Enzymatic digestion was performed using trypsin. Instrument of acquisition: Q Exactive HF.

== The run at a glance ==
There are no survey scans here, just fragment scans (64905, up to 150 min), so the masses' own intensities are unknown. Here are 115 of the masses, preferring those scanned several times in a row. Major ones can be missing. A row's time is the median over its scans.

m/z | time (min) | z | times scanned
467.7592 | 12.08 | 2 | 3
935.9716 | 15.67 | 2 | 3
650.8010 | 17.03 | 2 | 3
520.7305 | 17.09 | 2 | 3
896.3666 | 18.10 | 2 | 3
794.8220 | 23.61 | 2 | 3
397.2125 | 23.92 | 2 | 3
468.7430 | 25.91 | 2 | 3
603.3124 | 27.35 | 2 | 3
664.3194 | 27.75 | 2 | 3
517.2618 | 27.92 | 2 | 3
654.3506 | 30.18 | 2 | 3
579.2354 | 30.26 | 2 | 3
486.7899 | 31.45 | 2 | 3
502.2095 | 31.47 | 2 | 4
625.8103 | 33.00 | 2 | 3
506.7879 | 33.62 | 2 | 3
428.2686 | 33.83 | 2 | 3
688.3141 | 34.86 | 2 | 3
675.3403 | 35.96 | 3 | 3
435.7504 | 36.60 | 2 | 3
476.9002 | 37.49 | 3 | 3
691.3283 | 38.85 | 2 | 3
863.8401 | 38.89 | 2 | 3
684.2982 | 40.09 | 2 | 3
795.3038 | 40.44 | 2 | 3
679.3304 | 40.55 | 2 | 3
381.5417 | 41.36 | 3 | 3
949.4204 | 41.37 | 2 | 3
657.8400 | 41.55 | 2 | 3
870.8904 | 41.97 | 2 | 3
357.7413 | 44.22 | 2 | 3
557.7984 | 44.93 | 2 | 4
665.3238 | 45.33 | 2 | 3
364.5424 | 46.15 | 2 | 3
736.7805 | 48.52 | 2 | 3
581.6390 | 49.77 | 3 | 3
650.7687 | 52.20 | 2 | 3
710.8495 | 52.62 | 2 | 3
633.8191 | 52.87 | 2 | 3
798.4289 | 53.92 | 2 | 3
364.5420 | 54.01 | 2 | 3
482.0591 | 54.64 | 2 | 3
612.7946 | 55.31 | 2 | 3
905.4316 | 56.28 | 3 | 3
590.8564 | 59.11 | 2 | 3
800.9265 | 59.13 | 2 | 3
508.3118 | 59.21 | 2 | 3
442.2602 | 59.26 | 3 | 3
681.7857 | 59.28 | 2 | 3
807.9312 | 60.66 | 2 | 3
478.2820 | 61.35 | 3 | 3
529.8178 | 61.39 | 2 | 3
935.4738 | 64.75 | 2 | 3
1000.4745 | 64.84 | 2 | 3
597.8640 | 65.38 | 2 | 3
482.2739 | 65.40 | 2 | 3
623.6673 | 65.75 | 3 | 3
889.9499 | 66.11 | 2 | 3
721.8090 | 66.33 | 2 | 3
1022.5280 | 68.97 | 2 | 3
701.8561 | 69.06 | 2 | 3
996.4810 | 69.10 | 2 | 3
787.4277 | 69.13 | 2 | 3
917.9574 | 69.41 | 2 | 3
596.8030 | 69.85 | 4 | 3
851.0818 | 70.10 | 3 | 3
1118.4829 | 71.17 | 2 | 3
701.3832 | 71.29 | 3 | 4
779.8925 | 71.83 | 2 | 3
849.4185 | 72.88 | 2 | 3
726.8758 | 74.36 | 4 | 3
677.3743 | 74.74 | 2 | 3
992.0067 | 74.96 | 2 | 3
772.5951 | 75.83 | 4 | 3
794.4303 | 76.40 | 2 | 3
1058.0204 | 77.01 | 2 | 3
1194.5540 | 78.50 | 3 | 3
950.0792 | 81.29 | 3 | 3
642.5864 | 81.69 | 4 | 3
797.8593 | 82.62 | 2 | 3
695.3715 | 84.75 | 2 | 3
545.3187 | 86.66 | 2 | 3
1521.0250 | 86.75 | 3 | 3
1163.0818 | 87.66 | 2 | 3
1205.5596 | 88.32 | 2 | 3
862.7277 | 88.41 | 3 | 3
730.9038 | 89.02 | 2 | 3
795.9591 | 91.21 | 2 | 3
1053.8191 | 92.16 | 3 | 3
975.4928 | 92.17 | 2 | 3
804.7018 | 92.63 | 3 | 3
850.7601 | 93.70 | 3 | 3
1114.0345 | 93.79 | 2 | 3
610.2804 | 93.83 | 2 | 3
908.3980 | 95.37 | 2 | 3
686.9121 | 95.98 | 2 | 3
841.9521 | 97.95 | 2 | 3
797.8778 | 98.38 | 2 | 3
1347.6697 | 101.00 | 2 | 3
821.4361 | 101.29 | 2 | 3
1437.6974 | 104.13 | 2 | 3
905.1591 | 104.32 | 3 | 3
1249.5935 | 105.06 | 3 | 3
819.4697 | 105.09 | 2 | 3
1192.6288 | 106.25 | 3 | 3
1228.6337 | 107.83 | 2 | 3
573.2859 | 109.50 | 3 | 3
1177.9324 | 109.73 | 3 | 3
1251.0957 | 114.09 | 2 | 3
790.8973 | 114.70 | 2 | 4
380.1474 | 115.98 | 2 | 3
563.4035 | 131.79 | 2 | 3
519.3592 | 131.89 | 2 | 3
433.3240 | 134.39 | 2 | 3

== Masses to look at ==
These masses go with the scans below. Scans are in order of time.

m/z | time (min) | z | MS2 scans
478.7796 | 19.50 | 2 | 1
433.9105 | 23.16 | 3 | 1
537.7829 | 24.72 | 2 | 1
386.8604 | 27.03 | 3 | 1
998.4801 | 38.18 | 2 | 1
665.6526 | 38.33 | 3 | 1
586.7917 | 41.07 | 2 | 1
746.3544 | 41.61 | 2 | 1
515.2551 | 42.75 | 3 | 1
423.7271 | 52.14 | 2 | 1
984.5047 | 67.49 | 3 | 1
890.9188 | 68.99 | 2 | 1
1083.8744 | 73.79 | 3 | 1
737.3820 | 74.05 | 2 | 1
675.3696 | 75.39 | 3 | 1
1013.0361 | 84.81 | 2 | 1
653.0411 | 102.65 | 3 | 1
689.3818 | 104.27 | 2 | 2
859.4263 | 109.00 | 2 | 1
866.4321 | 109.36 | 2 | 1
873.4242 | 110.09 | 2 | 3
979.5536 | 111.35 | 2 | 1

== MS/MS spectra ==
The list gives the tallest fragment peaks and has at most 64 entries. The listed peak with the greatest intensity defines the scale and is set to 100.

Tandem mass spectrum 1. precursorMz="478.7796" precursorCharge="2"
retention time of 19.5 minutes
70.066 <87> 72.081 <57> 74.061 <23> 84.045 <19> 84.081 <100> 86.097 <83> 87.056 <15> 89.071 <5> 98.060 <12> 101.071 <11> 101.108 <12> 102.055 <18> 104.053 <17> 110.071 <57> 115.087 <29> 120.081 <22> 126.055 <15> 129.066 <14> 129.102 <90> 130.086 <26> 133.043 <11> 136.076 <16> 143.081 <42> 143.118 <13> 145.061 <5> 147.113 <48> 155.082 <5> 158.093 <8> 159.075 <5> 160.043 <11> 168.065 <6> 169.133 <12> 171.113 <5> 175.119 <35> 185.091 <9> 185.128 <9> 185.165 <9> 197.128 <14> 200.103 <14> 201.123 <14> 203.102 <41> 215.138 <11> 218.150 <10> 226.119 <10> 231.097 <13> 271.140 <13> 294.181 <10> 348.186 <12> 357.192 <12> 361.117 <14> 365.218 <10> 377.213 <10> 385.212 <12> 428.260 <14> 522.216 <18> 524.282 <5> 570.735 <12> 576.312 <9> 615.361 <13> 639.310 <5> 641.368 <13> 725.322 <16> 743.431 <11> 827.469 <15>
Peptide: AAAGAAGAVAVK (prob. 90%)
Peak labels: [(84.081, "Imm-K-NH3"), (129.102, "y1-H2O"), (72.081, "Imm-V"), (147.113, "y1"), (143.081, "b2"), (115.087, "a2"), (130.086, "y1-NH3"), (271.140, "b4"), (101.108, "Imm-K"), (743.431, "y9")]

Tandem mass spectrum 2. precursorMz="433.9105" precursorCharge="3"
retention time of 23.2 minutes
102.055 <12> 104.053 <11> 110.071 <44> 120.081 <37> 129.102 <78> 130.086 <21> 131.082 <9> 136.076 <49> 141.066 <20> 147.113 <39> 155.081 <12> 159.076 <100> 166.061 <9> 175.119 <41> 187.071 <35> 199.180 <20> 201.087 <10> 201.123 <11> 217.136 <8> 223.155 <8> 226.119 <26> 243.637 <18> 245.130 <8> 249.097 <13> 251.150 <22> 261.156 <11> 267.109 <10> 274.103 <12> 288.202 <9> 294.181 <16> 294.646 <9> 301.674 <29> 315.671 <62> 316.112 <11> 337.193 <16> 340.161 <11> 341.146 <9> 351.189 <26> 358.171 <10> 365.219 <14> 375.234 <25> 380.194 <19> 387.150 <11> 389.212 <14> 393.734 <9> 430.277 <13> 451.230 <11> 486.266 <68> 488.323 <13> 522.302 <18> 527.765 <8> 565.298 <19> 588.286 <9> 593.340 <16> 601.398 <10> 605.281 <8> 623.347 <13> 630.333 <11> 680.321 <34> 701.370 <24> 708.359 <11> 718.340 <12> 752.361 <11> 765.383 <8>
Peptide: LHELHAIPGANK (prob. 99%)
Peak labels: [(129.102, "y1-H2O"), (486.266, "y5"), (315.671, "b5²⁺"), (110.071, "Imm-H"), (147.113, "y1"), (351.189, "b6²⁺"), (226.119, "internal PGA"), (701.370, "b6"), (251.150, "b2"), (130.086, "y1-NH3"), (380.194, "b3"), (243.637, "y5²⁺"), (389.212, "y4"), (102.055, "Imm-E"), (340.161, "internal PGAN"), (630.333, "b5"), (261.156, "y2"), (451.230, "internal ELHA"), (131.082, "y2²⁺"), (223.155, "a2")]

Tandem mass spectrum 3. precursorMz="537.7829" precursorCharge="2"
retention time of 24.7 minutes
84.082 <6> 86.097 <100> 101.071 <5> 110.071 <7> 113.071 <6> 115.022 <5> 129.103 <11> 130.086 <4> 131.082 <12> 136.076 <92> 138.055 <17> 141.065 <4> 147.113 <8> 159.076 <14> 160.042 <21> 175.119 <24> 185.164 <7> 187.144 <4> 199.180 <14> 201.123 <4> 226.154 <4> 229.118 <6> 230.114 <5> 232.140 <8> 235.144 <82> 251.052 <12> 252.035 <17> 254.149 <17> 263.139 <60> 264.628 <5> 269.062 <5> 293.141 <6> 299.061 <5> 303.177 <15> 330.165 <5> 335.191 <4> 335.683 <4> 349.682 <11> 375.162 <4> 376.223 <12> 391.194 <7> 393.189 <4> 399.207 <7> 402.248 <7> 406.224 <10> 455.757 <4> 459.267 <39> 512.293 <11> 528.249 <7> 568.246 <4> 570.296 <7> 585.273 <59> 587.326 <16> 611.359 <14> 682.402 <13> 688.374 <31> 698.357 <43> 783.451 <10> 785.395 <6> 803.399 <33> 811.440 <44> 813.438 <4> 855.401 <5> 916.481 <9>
Peptide: GTLDTQGVAGR (prob. 99%)
Peak labels: [(86.097, "Imm-L/I"), (459.267, "y5"), (803.399, "y8"), (688.374, "y7"), (175.119, "y1"), (254.149, "b3-H2O"), (587.326, "y6"), (303.177, "y3"), (159.076, "b2"), (131.082, "a2"), (916.481, "y9"), (232.140, "y2"), (570.296, "y6-NH3"), (402.248, "y4"), (785.395, "y8-H2O"), (330.165, "internal TLD"), (101.071, "Imm-Q"), (141.065, "b2-H2O"), (335.683, "y7-H2O²⁺")]
Another precursor seems to contribute: YVILGHSER, charge 2, m/z 537.29; its peaks: b2 263.139, b3 376.223, y3 391.194, y4 528.249, y5 585.273, y6 698.357, y7 811.440

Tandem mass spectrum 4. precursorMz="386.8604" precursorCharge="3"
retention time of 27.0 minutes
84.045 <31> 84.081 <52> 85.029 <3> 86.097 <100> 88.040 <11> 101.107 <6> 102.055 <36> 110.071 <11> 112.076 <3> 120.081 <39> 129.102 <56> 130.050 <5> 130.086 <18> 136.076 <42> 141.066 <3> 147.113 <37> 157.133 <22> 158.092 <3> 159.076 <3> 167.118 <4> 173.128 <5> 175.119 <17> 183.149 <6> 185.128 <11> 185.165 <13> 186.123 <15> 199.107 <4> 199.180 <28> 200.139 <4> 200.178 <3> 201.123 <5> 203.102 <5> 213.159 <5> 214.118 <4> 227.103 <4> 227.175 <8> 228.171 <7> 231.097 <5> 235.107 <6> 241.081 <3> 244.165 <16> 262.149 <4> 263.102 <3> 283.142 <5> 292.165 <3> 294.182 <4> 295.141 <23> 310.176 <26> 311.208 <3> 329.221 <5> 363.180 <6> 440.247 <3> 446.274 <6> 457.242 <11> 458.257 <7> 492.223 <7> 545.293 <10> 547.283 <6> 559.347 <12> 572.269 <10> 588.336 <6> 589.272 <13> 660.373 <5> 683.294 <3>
Peptide: KVTEEDFYK (prob. 99%)
Peak labels: [(129.102, "y1-H2O"), (84.081, "Imm-K-NH3"), (136.076, "Imm-Y"), (120.081, "Imm-F"), (147.113, "y1"), (102.055, "Imm-E"), (84.045, "Imm-E-H2O"), (310.176, "y2"), (130.086, "y1-NH3"), (88.040, "Imm-D"), (457.242, "y3"), (572.269, "y4"), (458.257, "b4"), (228.171, "b2"), (101.107, "a1"), (329.221, "b3"), (311.208, "b3-H2O"), (683.294, "y5-H2O"), (440.247, "b4-H2O"), (200.178, "a2"), (292.165, "y2-H2O")]

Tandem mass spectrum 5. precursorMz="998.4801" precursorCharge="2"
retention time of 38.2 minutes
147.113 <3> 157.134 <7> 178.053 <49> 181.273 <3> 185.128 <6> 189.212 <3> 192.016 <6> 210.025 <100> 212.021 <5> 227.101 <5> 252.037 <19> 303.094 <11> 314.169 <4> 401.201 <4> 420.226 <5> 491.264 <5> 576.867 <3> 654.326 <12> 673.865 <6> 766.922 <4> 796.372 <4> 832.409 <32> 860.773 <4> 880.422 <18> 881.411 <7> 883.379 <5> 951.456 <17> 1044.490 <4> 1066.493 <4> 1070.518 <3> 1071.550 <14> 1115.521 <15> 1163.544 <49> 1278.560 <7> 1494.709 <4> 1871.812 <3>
Peptide: ALESTSKDPDAPEYAC(cam)IK at M+1 (prob. 99%)
Peak labels: [(1163.544, "y10"), (832.409, "b8"), (880.422, "y7"), (951.456, "y8"), (1115.521, "b11"), (654.326, "y5"), (1278.560, "y11"), (157.134, "a2"), (185.128, "b2"), (420.226, "y3"), (491.264, "y4"), (227.101, "internal PE"), (314.169, "b3"), (1066.493, "y9"), (401.201, "b4"), (1044.490, "b10"), (147.113, "y1")]

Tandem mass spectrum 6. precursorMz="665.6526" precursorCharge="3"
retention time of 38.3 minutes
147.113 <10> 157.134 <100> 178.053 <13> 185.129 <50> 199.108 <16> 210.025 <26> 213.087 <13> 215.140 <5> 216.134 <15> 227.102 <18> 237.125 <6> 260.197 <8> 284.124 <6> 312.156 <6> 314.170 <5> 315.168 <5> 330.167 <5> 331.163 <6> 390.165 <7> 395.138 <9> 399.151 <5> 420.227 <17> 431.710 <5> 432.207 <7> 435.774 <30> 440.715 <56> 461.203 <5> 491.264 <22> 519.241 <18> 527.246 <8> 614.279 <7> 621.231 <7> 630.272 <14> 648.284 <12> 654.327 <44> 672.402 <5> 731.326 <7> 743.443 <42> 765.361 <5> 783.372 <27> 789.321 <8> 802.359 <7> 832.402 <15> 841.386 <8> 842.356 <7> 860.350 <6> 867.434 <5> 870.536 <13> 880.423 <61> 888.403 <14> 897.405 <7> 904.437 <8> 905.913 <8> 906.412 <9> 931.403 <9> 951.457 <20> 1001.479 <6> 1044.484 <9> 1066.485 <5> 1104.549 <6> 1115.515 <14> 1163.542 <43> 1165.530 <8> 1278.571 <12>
Peptide: ALESTSKDPDAPEYAC(cam)IK (prob. 99%)
Peak labels: [(157.134, "a2"), (880.423, "y7"), (440.715, "y7²⁺"), (185.129, "b2"), (654.327, "y5"), (1163.542, "y10"), (783.372, "y6"), (491.264, "y4"), (951.457, "y8"), (227.102, "internal PE"), (420.227, "y3"), (199.108, "internal PE-CO"), (216.134, "internal SK"), (832.402, "b8"), (1115.515, "b11"), (213.087, "internal DP"), (1278.571, "y11"), (147.113, "y1"), (906.412, "y16²⁺ M+1"), (395.138, "internal YAC(cam)"), (1044.484, "b10"), (841.386, "y15²⁺"), (905.913, "y16²⁺"), (260.197, "y2"), (897.405, "y16-NH3²⁺"), (390.165, "internal PEY"), (432.207, "y7-NH3²⁺"), (621.231, "internal PEYAC(cam)"), (331.163, "internal SKD"), (284.124, "internal PDA"), (312.156, "internal LES-H2O"), (1066.485, "y9"), (431.710, "y7-H2O²⁺"), (399.151, "internal DPDA"), (765.361, "y6-H2O"), (330.167, "internal LES"), (314.170, "b3"), (461.203, "internal APEY")]

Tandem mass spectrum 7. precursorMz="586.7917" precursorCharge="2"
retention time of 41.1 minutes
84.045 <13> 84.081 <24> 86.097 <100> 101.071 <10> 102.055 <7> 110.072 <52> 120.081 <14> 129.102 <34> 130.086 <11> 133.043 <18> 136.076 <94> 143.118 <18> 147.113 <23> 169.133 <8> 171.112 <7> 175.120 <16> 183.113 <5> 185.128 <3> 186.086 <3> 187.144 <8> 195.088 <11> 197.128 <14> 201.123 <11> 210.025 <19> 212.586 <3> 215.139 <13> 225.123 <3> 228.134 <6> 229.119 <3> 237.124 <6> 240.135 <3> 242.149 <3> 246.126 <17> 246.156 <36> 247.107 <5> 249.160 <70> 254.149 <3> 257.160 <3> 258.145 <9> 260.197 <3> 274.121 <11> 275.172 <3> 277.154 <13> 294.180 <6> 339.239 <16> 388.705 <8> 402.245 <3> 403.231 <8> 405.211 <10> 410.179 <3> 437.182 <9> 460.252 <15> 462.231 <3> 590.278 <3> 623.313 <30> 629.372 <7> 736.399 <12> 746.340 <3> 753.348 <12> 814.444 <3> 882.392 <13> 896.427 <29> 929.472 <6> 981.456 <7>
Peptide: YIC(cam)IYGGAQK (prob. 99%)
Peak labels: [(86.097, "Imm-L/I"), (136.076, "Imm-Y"), (249.160, "a2"), (129.102, "y1-H2O"), (623.313, "y6"), (896.427, "y8"), (84.081, "Imm-K-NH3"), (147.113, "y1"), (133.043, "Imm-C(cam)"), (246.126, "internal IC(cam)-CO"), (460.252, "y5"), (84.045, "Imm-Q-NH3"), (277.154, "b2"), (736.399, "y7"), (130.086, "y1-NH3"), (274.121, "internal IC(cam)"), (101.071, "Imm-Q"), (437.182, "b3"), (258.145, "y2-NH3"), (403.231, "y4"), (275.172, "y2"), (186.086, "internal GGA"), (257.160, "y2-H2O")]

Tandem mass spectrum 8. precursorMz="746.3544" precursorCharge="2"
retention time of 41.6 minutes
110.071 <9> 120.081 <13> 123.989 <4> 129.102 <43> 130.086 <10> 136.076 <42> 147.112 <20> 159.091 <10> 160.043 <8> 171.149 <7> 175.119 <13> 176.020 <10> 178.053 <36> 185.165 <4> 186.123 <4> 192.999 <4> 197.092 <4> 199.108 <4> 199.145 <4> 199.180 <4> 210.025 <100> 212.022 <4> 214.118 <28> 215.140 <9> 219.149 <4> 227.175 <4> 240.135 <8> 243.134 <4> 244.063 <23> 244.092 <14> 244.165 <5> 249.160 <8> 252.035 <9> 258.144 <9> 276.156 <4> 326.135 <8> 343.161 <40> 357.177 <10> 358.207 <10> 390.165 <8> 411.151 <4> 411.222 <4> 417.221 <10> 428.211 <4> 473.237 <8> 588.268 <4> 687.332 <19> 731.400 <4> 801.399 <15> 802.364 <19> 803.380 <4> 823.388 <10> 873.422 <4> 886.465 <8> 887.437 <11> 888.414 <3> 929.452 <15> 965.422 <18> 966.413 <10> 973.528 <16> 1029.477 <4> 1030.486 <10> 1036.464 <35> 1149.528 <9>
Peptide: VNEIAYDVDDNPK (prob. 99%)
Peak labels: [(129.102, "y1-H2O"), (136.076, "Imm-Y"), (343.161, "b3"), (1036.464, "y9"), (214.118, "b2"), (147.112, "y1"), (802.364, "y7"), (687.332, "y6"), (965.422, "y8"), (358.207, "y3"), (130.086, "y1-NH3"), (357.177, "internal NEI"), (1149.528, "y10"), (473.237, "y4"), (326.135, "b3-NH3"), (244.165, "y2"), (197.092, "b2-NH3"), (588.268, "y5"), (186.123, "a2"), (428.211, "internal NEIA")]

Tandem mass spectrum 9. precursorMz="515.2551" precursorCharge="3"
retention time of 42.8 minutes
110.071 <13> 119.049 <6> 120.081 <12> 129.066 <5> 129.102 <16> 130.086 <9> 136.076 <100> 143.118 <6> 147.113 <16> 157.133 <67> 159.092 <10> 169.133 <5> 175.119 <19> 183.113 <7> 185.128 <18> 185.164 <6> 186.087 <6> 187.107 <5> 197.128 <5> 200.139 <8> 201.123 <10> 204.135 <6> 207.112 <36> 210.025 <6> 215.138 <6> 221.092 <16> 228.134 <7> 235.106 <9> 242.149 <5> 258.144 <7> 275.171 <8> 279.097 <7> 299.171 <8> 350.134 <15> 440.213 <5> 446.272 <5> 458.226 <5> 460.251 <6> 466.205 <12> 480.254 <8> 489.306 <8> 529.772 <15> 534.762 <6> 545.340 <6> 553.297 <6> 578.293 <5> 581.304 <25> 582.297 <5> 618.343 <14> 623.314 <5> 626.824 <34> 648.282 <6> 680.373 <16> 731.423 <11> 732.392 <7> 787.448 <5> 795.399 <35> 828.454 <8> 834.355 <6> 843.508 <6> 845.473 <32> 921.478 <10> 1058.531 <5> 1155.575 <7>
Peptide: YGAPPHGGLAYGLDR (prob. 90%)
Peak labels: [(136.076, "Imm-Y"), (626.824, "y12²⁺"), (175.119, "y1"), (221.092, "b2"), (529.772, "y10²⁺"), (110.071, "Imm-H"), (921.478, "y9"), (299.171, "internal GGLA"), (228.134, "internal GGL"), (460.251, "y4"), (623.314, "y5"), (578.293, "y11²⁺"), (242.149, "internal GLA"), (1058.531, "y10")]

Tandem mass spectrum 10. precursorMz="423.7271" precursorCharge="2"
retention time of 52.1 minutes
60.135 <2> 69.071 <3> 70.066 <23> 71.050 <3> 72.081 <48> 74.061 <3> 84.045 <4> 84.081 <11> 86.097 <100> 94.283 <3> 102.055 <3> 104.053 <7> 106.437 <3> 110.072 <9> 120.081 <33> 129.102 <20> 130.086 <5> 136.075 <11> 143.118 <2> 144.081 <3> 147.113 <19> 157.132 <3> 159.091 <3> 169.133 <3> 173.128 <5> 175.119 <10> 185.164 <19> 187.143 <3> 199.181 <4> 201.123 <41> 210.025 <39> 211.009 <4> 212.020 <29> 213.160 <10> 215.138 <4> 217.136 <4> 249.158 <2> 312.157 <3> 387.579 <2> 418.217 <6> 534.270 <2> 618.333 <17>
Peptide: none found

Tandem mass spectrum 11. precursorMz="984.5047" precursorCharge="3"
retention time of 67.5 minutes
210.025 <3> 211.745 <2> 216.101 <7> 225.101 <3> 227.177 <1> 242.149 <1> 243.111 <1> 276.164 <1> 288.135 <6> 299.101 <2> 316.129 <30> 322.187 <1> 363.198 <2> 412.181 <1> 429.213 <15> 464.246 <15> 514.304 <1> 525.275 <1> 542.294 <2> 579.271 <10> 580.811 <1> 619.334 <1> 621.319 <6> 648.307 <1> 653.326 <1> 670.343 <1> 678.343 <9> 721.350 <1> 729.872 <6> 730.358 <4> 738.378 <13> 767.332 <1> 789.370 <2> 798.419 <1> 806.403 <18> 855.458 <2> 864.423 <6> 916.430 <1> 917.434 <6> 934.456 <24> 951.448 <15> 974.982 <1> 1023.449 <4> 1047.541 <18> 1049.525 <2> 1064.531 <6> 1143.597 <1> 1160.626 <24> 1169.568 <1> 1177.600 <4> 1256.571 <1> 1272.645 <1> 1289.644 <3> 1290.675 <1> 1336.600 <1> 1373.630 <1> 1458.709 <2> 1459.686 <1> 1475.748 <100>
Peptide: none found

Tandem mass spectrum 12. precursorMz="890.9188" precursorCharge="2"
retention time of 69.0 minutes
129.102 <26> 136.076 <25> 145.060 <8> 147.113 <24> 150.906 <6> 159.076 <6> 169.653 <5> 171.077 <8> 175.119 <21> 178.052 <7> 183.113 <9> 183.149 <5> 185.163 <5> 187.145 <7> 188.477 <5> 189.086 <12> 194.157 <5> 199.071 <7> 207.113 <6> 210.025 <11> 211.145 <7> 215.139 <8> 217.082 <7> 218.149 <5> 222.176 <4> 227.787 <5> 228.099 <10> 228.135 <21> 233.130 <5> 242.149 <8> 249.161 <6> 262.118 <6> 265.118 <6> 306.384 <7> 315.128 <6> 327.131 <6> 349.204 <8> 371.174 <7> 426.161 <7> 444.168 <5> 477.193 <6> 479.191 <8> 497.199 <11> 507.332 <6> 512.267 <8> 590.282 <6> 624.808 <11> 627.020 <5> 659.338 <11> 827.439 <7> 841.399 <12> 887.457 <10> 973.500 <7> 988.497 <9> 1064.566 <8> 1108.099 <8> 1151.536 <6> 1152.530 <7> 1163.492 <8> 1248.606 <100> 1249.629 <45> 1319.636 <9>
Peptide: STGSEAPYTDLFYTTK (prob. 99%)
Peak labels: [(1248.606, "y10"), (129.102, "y1-H2O"), (136.076, "Imm-Y"), (147.113, "y1"), (189.086, "b2"), (624.808, "y10²⁺"), (659.338, "y5"), (887.457, "y7"), (228.099, "b3-H2O"), (988.497, "y8"), (1319.636, "y11"), (512.267, "y4"), (349.204, "y3"), (171.077, "b2-H2O"), (590.282, "internal PYTDL"), (315.128, "b4-H2O"), (477.193, "internal PYTD"), (444.168, "b5-H2O")]

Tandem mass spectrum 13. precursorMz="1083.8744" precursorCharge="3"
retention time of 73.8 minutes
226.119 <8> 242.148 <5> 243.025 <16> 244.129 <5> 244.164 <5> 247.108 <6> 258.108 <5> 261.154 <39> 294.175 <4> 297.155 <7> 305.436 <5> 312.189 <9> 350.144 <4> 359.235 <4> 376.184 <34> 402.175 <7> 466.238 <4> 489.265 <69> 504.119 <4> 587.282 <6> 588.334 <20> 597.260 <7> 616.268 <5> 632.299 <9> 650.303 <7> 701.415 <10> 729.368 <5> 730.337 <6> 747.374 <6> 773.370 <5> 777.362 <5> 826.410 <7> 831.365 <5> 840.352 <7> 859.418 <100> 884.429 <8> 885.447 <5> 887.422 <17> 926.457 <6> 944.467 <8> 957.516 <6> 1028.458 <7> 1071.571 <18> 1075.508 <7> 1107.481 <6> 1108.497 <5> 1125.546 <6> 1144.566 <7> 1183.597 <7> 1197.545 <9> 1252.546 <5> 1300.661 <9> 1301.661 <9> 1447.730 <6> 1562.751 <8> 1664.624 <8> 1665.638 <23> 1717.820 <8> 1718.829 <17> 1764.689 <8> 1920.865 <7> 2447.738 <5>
Peptide: LASYTNPITPAQANDQDFTQNQQLVLDNK at M+2 (prob. 80%); alternatively LASYTNPITPAQAN(deam)DQDFTQNQQLVLDNK at M+1 (prob. 5%)
Deamidation and a 13C precursor both add about 1 Da.
Peak labels for the leading candidate: [(489.265, "y4"), (261.154, "y2"), (376.184, "y3"), (588.334, "y5"), (1071.571, "y9"), (701.415, "y6"), (312.189, "internal PIT"), (1301.661, "y11 M+1"), (632.299, "b6-H2O"), (1300.661, "y11"), (944.467, "b9-NH3"), (1562.751, "y13"), (297.155, "internal PAQ"), (650.303, "b6"), (597.260, "internal PAQAND"), (957.516, "y8"), (730.337, "b7-NH3"), (1447.730, "y12"), (747.374, "b7"), (773.370, "y13-NH3²⁺"), (244.129, "y2-NH3"), (729.368, "b7-H2O"), (244.164, "a3")]

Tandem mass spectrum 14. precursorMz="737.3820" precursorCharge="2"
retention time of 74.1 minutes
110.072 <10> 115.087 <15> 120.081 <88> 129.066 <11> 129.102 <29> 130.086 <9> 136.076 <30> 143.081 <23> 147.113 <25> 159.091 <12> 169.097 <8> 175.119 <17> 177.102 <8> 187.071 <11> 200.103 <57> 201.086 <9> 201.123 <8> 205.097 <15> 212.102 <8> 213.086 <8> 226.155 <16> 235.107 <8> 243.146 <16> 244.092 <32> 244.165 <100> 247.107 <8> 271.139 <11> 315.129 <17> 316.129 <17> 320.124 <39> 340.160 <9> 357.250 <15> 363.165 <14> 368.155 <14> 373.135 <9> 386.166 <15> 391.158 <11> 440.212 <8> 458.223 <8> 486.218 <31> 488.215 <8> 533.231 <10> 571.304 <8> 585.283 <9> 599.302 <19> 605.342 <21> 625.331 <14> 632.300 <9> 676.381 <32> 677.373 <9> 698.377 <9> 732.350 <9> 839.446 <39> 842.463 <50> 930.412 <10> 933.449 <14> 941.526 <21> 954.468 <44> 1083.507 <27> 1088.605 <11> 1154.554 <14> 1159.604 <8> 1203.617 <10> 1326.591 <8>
Peptide: AAGADFVGGEELIPK (prob. 99%)
Peak labels: [(244.165, "y2"), (120.081, "Imm-F"), (200.103, "b3"), (842.463, "y8"), (244.092, "internal GAD"), (129.102, "y1-H2O"), (147.113, "y1"), (143.081, "b2"), (941.526, "y9"), (315.129, "internal AGAD"), (226.155, "y2-H2O"), (243.146, "a4"), (357.250, "y3"), (386.166, "b5"), (115.087, "a2"), (368.155, "b5-H2O"), (1088.605, "y10"), (271.139, "b4"), (391.158, "internal GADF"), (1203.617, "y11"), (533.231, "b6"), (373.135, "internal GGEE"), (130.086, "y1-NH3"), (632.300, "b7")]

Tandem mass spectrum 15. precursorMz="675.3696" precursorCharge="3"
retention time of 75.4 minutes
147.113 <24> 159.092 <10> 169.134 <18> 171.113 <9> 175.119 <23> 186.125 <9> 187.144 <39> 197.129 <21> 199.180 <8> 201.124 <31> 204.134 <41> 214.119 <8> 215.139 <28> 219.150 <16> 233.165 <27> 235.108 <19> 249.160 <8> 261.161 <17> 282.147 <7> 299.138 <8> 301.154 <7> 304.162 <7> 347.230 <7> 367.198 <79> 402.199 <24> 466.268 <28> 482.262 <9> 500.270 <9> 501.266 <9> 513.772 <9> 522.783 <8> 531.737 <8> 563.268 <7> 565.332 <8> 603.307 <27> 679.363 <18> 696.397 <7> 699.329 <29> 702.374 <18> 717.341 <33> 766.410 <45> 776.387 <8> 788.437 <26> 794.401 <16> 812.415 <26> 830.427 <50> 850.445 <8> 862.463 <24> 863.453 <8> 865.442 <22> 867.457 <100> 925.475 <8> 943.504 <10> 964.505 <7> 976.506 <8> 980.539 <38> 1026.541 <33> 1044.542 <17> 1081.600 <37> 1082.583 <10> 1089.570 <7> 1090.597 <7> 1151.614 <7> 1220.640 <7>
Peptide: DSKPTTSILTITSNVVYGK (prob. 99%)
Peak labels: [(867.457, "y8"), (367.198, "y3"), (830.427, "b8"), (766.410, "y7"), (204.134, "y2"), (187.144, "internal LT-CO"), (980.539, "y9"), (1081.600, "y10"), (717.341, "b7"), (1026.541, "b10-H2O"), (201.124, "internal SI"), (699.329, "b7-H2O"), (215.139, "internal LT"), (466.268, "y4"), (812.415, "b8-H2O"), (147.113, "y1"), (402.199, "internal TSNV"), (197.129, "internal LT-H2O"), (943.504, "b9"), (186.125, "y2-H2O"), (500.270, "internal PTTSI"), (482.262, "y9-NH3²⁺"), (513.772, "b10-H2O²⁺"), (214.119, "internal NV"), (565.332, "y5"), (522.783, "b10²⁺")]

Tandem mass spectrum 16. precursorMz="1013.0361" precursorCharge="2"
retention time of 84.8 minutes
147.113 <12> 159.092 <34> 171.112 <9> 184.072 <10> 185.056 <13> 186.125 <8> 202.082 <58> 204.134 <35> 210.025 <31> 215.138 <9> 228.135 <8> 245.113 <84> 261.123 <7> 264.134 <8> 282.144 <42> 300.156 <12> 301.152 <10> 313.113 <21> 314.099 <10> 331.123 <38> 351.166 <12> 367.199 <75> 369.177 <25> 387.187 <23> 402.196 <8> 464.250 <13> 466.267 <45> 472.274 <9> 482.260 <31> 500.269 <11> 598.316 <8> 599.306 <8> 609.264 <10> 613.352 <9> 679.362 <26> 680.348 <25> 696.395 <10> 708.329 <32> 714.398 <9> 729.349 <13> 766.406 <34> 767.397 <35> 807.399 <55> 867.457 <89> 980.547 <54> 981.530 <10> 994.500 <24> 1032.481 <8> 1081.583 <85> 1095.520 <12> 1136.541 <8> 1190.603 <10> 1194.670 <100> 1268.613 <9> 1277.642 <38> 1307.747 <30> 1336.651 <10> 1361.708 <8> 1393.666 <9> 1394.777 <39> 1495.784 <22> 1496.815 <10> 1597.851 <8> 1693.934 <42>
Peptide: unidentified

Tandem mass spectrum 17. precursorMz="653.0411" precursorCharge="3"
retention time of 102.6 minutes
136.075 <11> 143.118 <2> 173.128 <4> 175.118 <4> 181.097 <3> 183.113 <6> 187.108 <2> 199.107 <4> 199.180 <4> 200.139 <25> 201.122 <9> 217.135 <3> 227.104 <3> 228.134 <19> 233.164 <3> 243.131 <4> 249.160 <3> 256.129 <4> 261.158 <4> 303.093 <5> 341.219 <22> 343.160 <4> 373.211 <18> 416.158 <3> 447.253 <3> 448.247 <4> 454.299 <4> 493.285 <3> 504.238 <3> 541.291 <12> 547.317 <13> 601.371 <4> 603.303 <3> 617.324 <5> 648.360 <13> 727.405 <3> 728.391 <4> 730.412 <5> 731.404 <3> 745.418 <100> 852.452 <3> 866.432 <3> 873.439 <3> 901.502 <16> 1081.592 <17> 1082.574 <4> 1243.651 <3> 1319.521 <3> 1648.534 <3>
Peptide: NLILFLGDGLGVPTVTATR (prob. 99%)
Peak labels: [(745.418, "y7"), (200.139, "a2"), (341.219, "b3"), (228.134, "b2"), (373.211, "y7²⁺"), (901.502, "y9"), (547.317, "y5"), (648.360, "y6"), (201.122, "internal TV"), (183.113, "internal TV-H2O"), (199.107, "internal PT"), (601.371, "b5"), (454.299, "b4"), (728.391, "y7-NH3"), (448.247, "y4"), (261.158, "internal LF"), (175.118, "y1"), (173.128, "internal TV-CO"), (343.160, "internal LGDG"), (727.405, "y7-H2O"), (1243.651, "y13"), (181.097, "internal PT-H2O"), (233.164, "internal LF-CO")]

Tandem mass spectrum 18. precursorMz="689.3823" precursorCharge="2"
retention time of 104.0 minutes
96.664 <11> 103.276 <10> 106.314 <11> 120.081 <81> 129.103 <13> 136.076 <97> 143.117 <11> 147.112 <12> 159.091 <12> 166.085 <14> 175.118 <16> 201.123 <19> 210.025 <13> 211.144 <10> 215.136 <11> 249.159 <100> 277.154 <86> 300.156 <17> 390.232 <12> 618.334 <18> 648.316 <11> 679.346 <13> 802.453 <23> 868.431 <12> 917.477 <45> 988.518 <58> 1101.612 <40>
Peptide: LYLADLAAAMGLR (prob. 50%); alternatively IYLADLAAAMGLR (prob. 50%)
The sequence fits with Ile and with Leu.
Peak labels for the leading candidate: [(249.159, "a2"), (136.076, "Imm-Y"), (277.154, "b2"), (988.518, "y10"), (917.477, "y9"), (1101.612, "y11"), (802.453, "y8"), (618.334, "y6"), (300.156, "internal LAD"), (175.118, "y1"), (390.232, "b3")]

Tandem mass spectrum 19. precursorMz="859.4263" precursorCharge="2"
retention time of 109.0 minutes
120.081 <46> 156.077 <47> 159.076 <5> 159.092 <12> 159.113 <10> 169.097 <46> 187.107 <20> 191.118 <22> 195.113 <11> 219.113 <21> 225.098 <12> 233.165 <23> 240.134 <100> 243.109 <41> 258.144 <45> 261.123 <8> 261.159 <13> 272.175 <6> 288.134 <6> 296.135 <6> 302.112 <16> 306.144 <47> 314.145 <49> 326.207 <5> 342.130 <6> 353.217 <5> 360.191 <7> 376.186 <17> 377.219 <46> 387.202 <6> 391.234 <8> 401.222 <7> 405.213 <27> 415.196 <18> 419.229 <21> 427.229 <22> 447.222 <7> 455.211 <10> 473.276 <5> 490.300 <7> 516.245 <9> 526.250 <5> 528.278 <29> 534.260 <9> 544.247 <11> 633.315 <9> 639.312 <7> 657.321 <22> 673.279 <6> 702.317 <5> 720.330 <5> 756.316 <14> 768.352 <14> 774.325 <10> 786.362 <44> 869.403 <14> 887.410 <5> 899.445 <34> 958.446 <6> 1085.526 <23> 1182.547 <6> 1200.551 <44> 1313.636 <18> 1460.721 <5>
Peptide: VSAFIDWIEETIASH (prob. 99%)
Peak labels: [(240.134, "b3-H2O"), (314.145, "y3"), (156.077, "y1"), (306.144, "internal SAF"), (120.081, "Imm-F"), (377.219, "a4"), (169.097, "b2-H2O"), (258.144, "b3"), (1200.551, "y10"), (786.362, "y7"), (243.109, "y2"), (899.445, "y8"), (528.278, "y5"), (405.213, "b4"), (1085.526, "y9"), (233.165, "internal FI-CO"), (427.229, "y4"), (657.321, "y6"), (191.118, "internal AF-CO"), (419.229, "internal SAFI"), (219.113, "internal AF"), (187.107, "b2"), (415.196, "internal IDW"), (1313.636, "y11"), (376.186, "internal FID"), (302.112, "internal DW"), (768.352, "y7-H2O"), (261.159, "internal FI"), (225.098, "y2-H2O"), (159.092, "Imm-W"), (159.113, "a2"), (534.260, "y9-H2O²⁺"), (639.312, "y6-H2O"), (447.222, "internal AFID"), (1182.547, "y10-H2O"), (296.135, "y3-H2O"), (387.202, "b4-H2O"), (288.134, "internal SAF-H2O"), (159.076, "internal SA")]

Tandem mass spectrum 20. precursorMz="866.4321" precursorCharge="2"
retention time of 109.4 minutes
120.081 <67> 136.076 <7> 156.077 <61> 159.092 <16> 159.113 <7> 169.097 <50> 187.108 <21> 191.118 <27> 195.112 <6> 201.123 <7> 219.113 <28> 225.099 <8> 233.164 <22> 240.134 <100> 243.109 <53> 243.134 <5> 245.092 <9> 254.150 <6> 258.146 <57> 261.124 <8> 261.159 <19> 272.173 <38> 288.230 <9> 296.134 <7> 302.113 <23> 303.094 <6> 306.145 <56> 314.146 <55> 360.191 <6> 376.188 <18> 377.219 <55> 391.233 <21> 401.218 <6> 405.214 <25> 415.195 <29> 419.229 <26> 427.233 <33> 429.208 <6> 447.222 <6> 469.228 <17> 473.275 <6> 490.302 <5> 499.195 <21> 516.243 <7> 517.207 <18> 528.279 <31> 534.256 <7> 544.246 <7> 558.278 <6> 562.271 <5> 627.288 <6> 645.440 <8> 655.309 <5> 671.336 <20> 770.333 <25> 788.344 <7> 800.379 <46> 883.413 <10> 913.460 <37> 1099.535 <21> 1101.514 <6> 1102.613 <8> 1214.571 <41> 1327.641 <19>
Compared with scan 19, the neutral mass is about 14.01 Da heavier. The peaks in common include that scan's b2, b3, b4, y1, y2, y3, y4 and y5. Moved by the same mass: that scan's y6 to 671.336, y7 to 800.379, y8 to 913.460, y9 to 1099.535, y10 to 1214.571.
Peptide: VSAFIDWIEE(me)TIASH (prob. 90%)
Peak labels: [(240.134, "b3-H2O"), (120.081, "Imm-F"), (156.077, "y1"), (258.146, "b3"), (306.145, "internal SAF"), (314.146, "y3"), (377.219, "a4"), (243.109, "y2"), (169.097, "b2-H2O"), (800.379, "y7"), (1214.571, "y10"), (913.460, "y8"), (427.233, "y4"), (528.279, "y5"), (415.195, "internal IDW"), (219.113, "internal AF"), (191.118, "internal AF-CO"), (419.229, "internal SAFI"), (405.214, "b4"), (302.113, "internal DW"), (233.164, "internal FI-CO"), (1099.535, "y9"), (187.108, "b2"), (671.336, "y6"), (1327.641, "y11"), (261.159, "internal FI"), (376.188, "internal FID"), (159.092, "Imm-W"), (225.099, "y2-H2O"), (296.134, "y3-H2O"), (159.113, "a2"), (447.222, "internal AFID"), (243.134, "internal IE")]

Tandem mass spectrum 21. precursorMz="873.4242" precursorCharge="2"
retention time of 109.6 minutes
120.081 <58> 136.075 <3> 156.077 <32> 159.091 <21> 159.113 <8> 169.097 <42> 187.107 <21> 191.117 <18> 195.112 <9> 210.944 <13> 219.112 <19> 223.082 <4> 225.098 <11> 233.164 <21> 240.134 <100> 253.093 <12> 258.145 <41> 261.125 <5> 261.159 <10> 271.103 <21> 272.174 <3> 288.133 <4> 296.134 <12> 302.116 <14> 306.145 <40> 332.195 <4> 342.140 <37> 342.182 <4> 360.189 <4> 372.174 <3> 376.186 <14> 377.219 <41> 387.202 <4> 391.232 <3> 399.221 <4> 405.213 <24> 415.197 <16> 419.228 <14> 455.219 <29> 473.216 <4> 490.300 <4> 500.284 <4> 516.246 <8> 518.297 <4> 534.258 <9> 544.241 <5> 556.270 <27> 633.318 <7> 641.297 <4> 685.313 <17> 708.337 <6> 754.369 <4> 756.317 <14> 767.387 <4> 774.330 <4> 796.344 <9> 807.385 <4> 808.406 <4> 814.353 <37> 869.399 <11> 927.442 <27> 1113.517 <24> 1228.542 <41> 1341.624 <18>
Against scan 19, the neutral mass is about 28.00 Da heavier. Recurring here: that scan's b2, b3, b4 and y1. Shifted by that mass: that scan's y2 to 271.103, y3 to 342.140, y4 to 455.219, y5 to 556.270, y6 to 685.313.
Peptide: VSAFIDWIEETIAS(fo)H (prob. 90%)
Peak labels: [(240.134, "b3-H2O"), (120.081, "Imm-F"), (169.097, "b2-H2O"), (1228.542, "y10"), (258.145, "b3"), (377.219, "a4"), (306.145, "internal SAF"), (342.140, "y3"), (814.353, "y7"), (156.077, "y1"), (455.219, "y4"), (556.270, "y5"), (927.442, "y8"), (405.213, "b4"), (1113.517, "y9"), (271.103, "y2"), (159.091, "Imm-W"), (187.107, "b2"), (233.164, "internal FI-CO"), (219.112, "internal AF"), (191.117, "internal AF-CO"), (1341.624, "y11"), (685.313, "y6"), (415.197, "internal IDW"), (419.228, "internal SAFI"), (376.186, "internal FID"), (253.093, "y2-H2O"), (261.159, "internal FI"), (796.344, "y7-H2O"), (159.113, "a2"), (633.318, "b6"), (544.241, "internal DWIE"), (490.300, "a5"), (288.133, "internal SAF-H2O"), (518.297, "b5"), (387.202, "b4-H2O"), (332.195, "internal AFI"), (500.284, "b5-H2O"), (372.174, "internal IEE")]

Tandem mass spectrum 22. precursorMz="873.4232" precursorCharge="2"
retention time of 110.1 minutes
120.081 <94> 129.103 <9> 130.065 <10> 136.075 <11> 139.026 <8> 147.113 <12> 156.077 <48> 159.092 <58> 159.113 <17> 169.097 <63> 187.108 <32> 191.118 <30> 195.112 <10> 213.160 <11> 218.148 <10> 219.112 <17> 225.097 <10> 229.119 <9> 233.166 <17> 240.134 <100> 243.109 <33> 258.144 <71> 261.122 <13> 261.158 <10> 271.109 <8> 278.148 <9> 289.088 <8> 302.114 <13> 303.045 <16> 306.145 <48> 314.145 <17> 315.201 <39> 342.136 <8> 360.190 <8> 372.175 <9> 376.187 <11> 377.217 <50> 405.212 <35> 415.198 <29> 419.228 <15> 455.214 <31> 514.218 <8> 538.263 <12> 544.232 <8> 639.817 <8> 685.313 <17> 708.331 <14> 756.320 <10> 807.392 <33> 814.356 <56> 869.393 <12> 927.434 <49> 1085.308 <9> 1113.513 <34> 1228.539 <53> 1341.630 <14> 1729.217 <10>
The same precursor as scan 21. A modification may sit on another residue here, which would move the fragments between the two sites. The peaks in common include scan 21's b4, y1, y6, y7, y8, y9, y10 and y11.
Peptide: VSAFIDWIEET(fo)IASH (prob. 75%)
Peak labels: [(240.134, "b3-H2O"), (120.081, "Imm-F"), (258.144, "b3"), (169.097, "b2-H2O"), (159.092, "Imm-W"), (814.356, "y7"), (1228.539, "y10"), (377.217, "a4"), (927.434, "y8"), (306.145, "internal SAF"), (156.077, "y1"), (405.212, "b4"), (1113.513, "y9"), (243.109, "y2"), (187.108, "b2"), (455.214, "y8-H2O²⁺"), (191.118, "internal AF-CO"), (415.198, "internal IDW"), (219.112, "internal AF"), (314.145, "y3"), (233.166, "internal FI-CO"), (685.313, "y6"), (159.113, "a2"), (419.228, "internal SAFI"), (1341.630, "y11"), (302.114, "internal DW"), (538.263, "y5-H2O"), (376.187, "internal FID"), (261.158, "internal FI"), (225.097, "y2-H2O"), (229.119, "internal ID"), (372.175, "internal IEE")]

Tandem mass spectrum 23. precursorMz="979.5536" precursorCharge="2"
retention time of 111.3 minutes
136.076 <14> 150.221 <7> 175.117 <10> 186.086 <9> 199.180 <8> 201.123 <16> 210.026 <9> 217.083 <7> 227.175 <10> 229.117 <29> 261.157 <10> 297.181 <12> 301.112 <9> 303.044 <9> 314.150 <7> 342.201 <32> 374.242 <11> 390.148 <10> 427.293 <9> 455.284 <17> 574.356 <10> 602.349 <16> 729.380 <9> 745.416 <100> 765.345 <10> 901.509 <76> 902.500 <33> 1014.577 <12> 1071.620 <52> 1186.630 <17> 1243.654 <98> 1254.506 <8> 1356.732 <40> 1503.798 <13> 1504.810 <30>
Relative to scan 17, this peptide measures about 0.99 Da heavier. Shared peaks include scan 17's y1, y7, y9 and y13. Moved by the same mass: scan 17's b3 to 342.201, b4 to 455.284, b5 to 602.349.
Peptide: N(deam)LILFLGDGLGVPTVTATR (prob. 98%)
Peak labels: [(745.416, "y7"), (1243.654, "y13"), (901.509, "y9"), (1071.620, "y11"), (1356.732, "y14"), (342.201, "b3"), (229.117, "b2"), (455.284, "b4"), (1186.630, "y12"), (201.123, "a2"), (602.349, "b5"), (1503.798, "y15"), (1014.577, "y10"), (374.242, "internal ILF"), (175.117, "y1"), (574.356, "a5"), (261.157, "internal LF"), (227.175, "internal LI"), (199.180, "internal LI-CO")]

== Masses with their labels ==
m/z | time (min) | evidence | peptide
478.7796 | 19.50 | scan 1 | AAAGAAGAVAVK
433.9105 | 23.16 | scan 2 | LHELHAIPGANK
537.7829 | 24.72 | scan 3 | GTLDTQGVAGR
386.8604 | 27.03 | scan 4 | KVTEEDFYK
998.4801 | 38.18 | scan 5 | ALESTSKDPDAPEYAC(cam)IK at M+1
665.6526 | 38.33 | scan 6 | ALESTSKDPDAPEYAC(cam)IK
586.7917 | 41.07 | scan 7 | YIC(cam)IYGGAQK
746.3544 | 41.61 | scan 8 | VNEIAYDVDDNPK
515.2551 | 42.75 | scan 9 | YGAPPHGGLAYGLDR
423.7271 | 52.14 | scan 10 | unknown
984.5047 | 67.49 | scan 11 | unknown
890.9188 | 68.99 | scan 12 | STGSEAPYTDLFYTTK
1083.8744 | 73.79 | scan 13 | LASYTNPITPAQANDQDFTQNQQLVLDNK at M+2 (uncertain)
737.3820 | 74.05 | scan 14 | AAGADFVGGEELIPK
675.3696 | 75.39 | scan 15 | DSKPTTSILTITSNVVYGK
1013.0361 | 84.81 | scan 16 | unknown
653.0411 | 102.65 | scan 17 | NLILFLGDGLGVPTVTATR
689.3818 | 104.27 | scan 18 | LYLADLAAAMGLR (I or L uncertain)
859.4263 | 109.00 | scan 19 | VSAFIDWIEETIASH
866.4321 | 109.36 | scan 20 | VSAFIDWIEE(me)TIASH
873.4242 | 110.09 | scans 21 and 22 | VSAFIDWIEETIAS(fo)H
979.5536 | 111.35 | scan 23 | N(deam)LILFLGDGLGVPTVTATR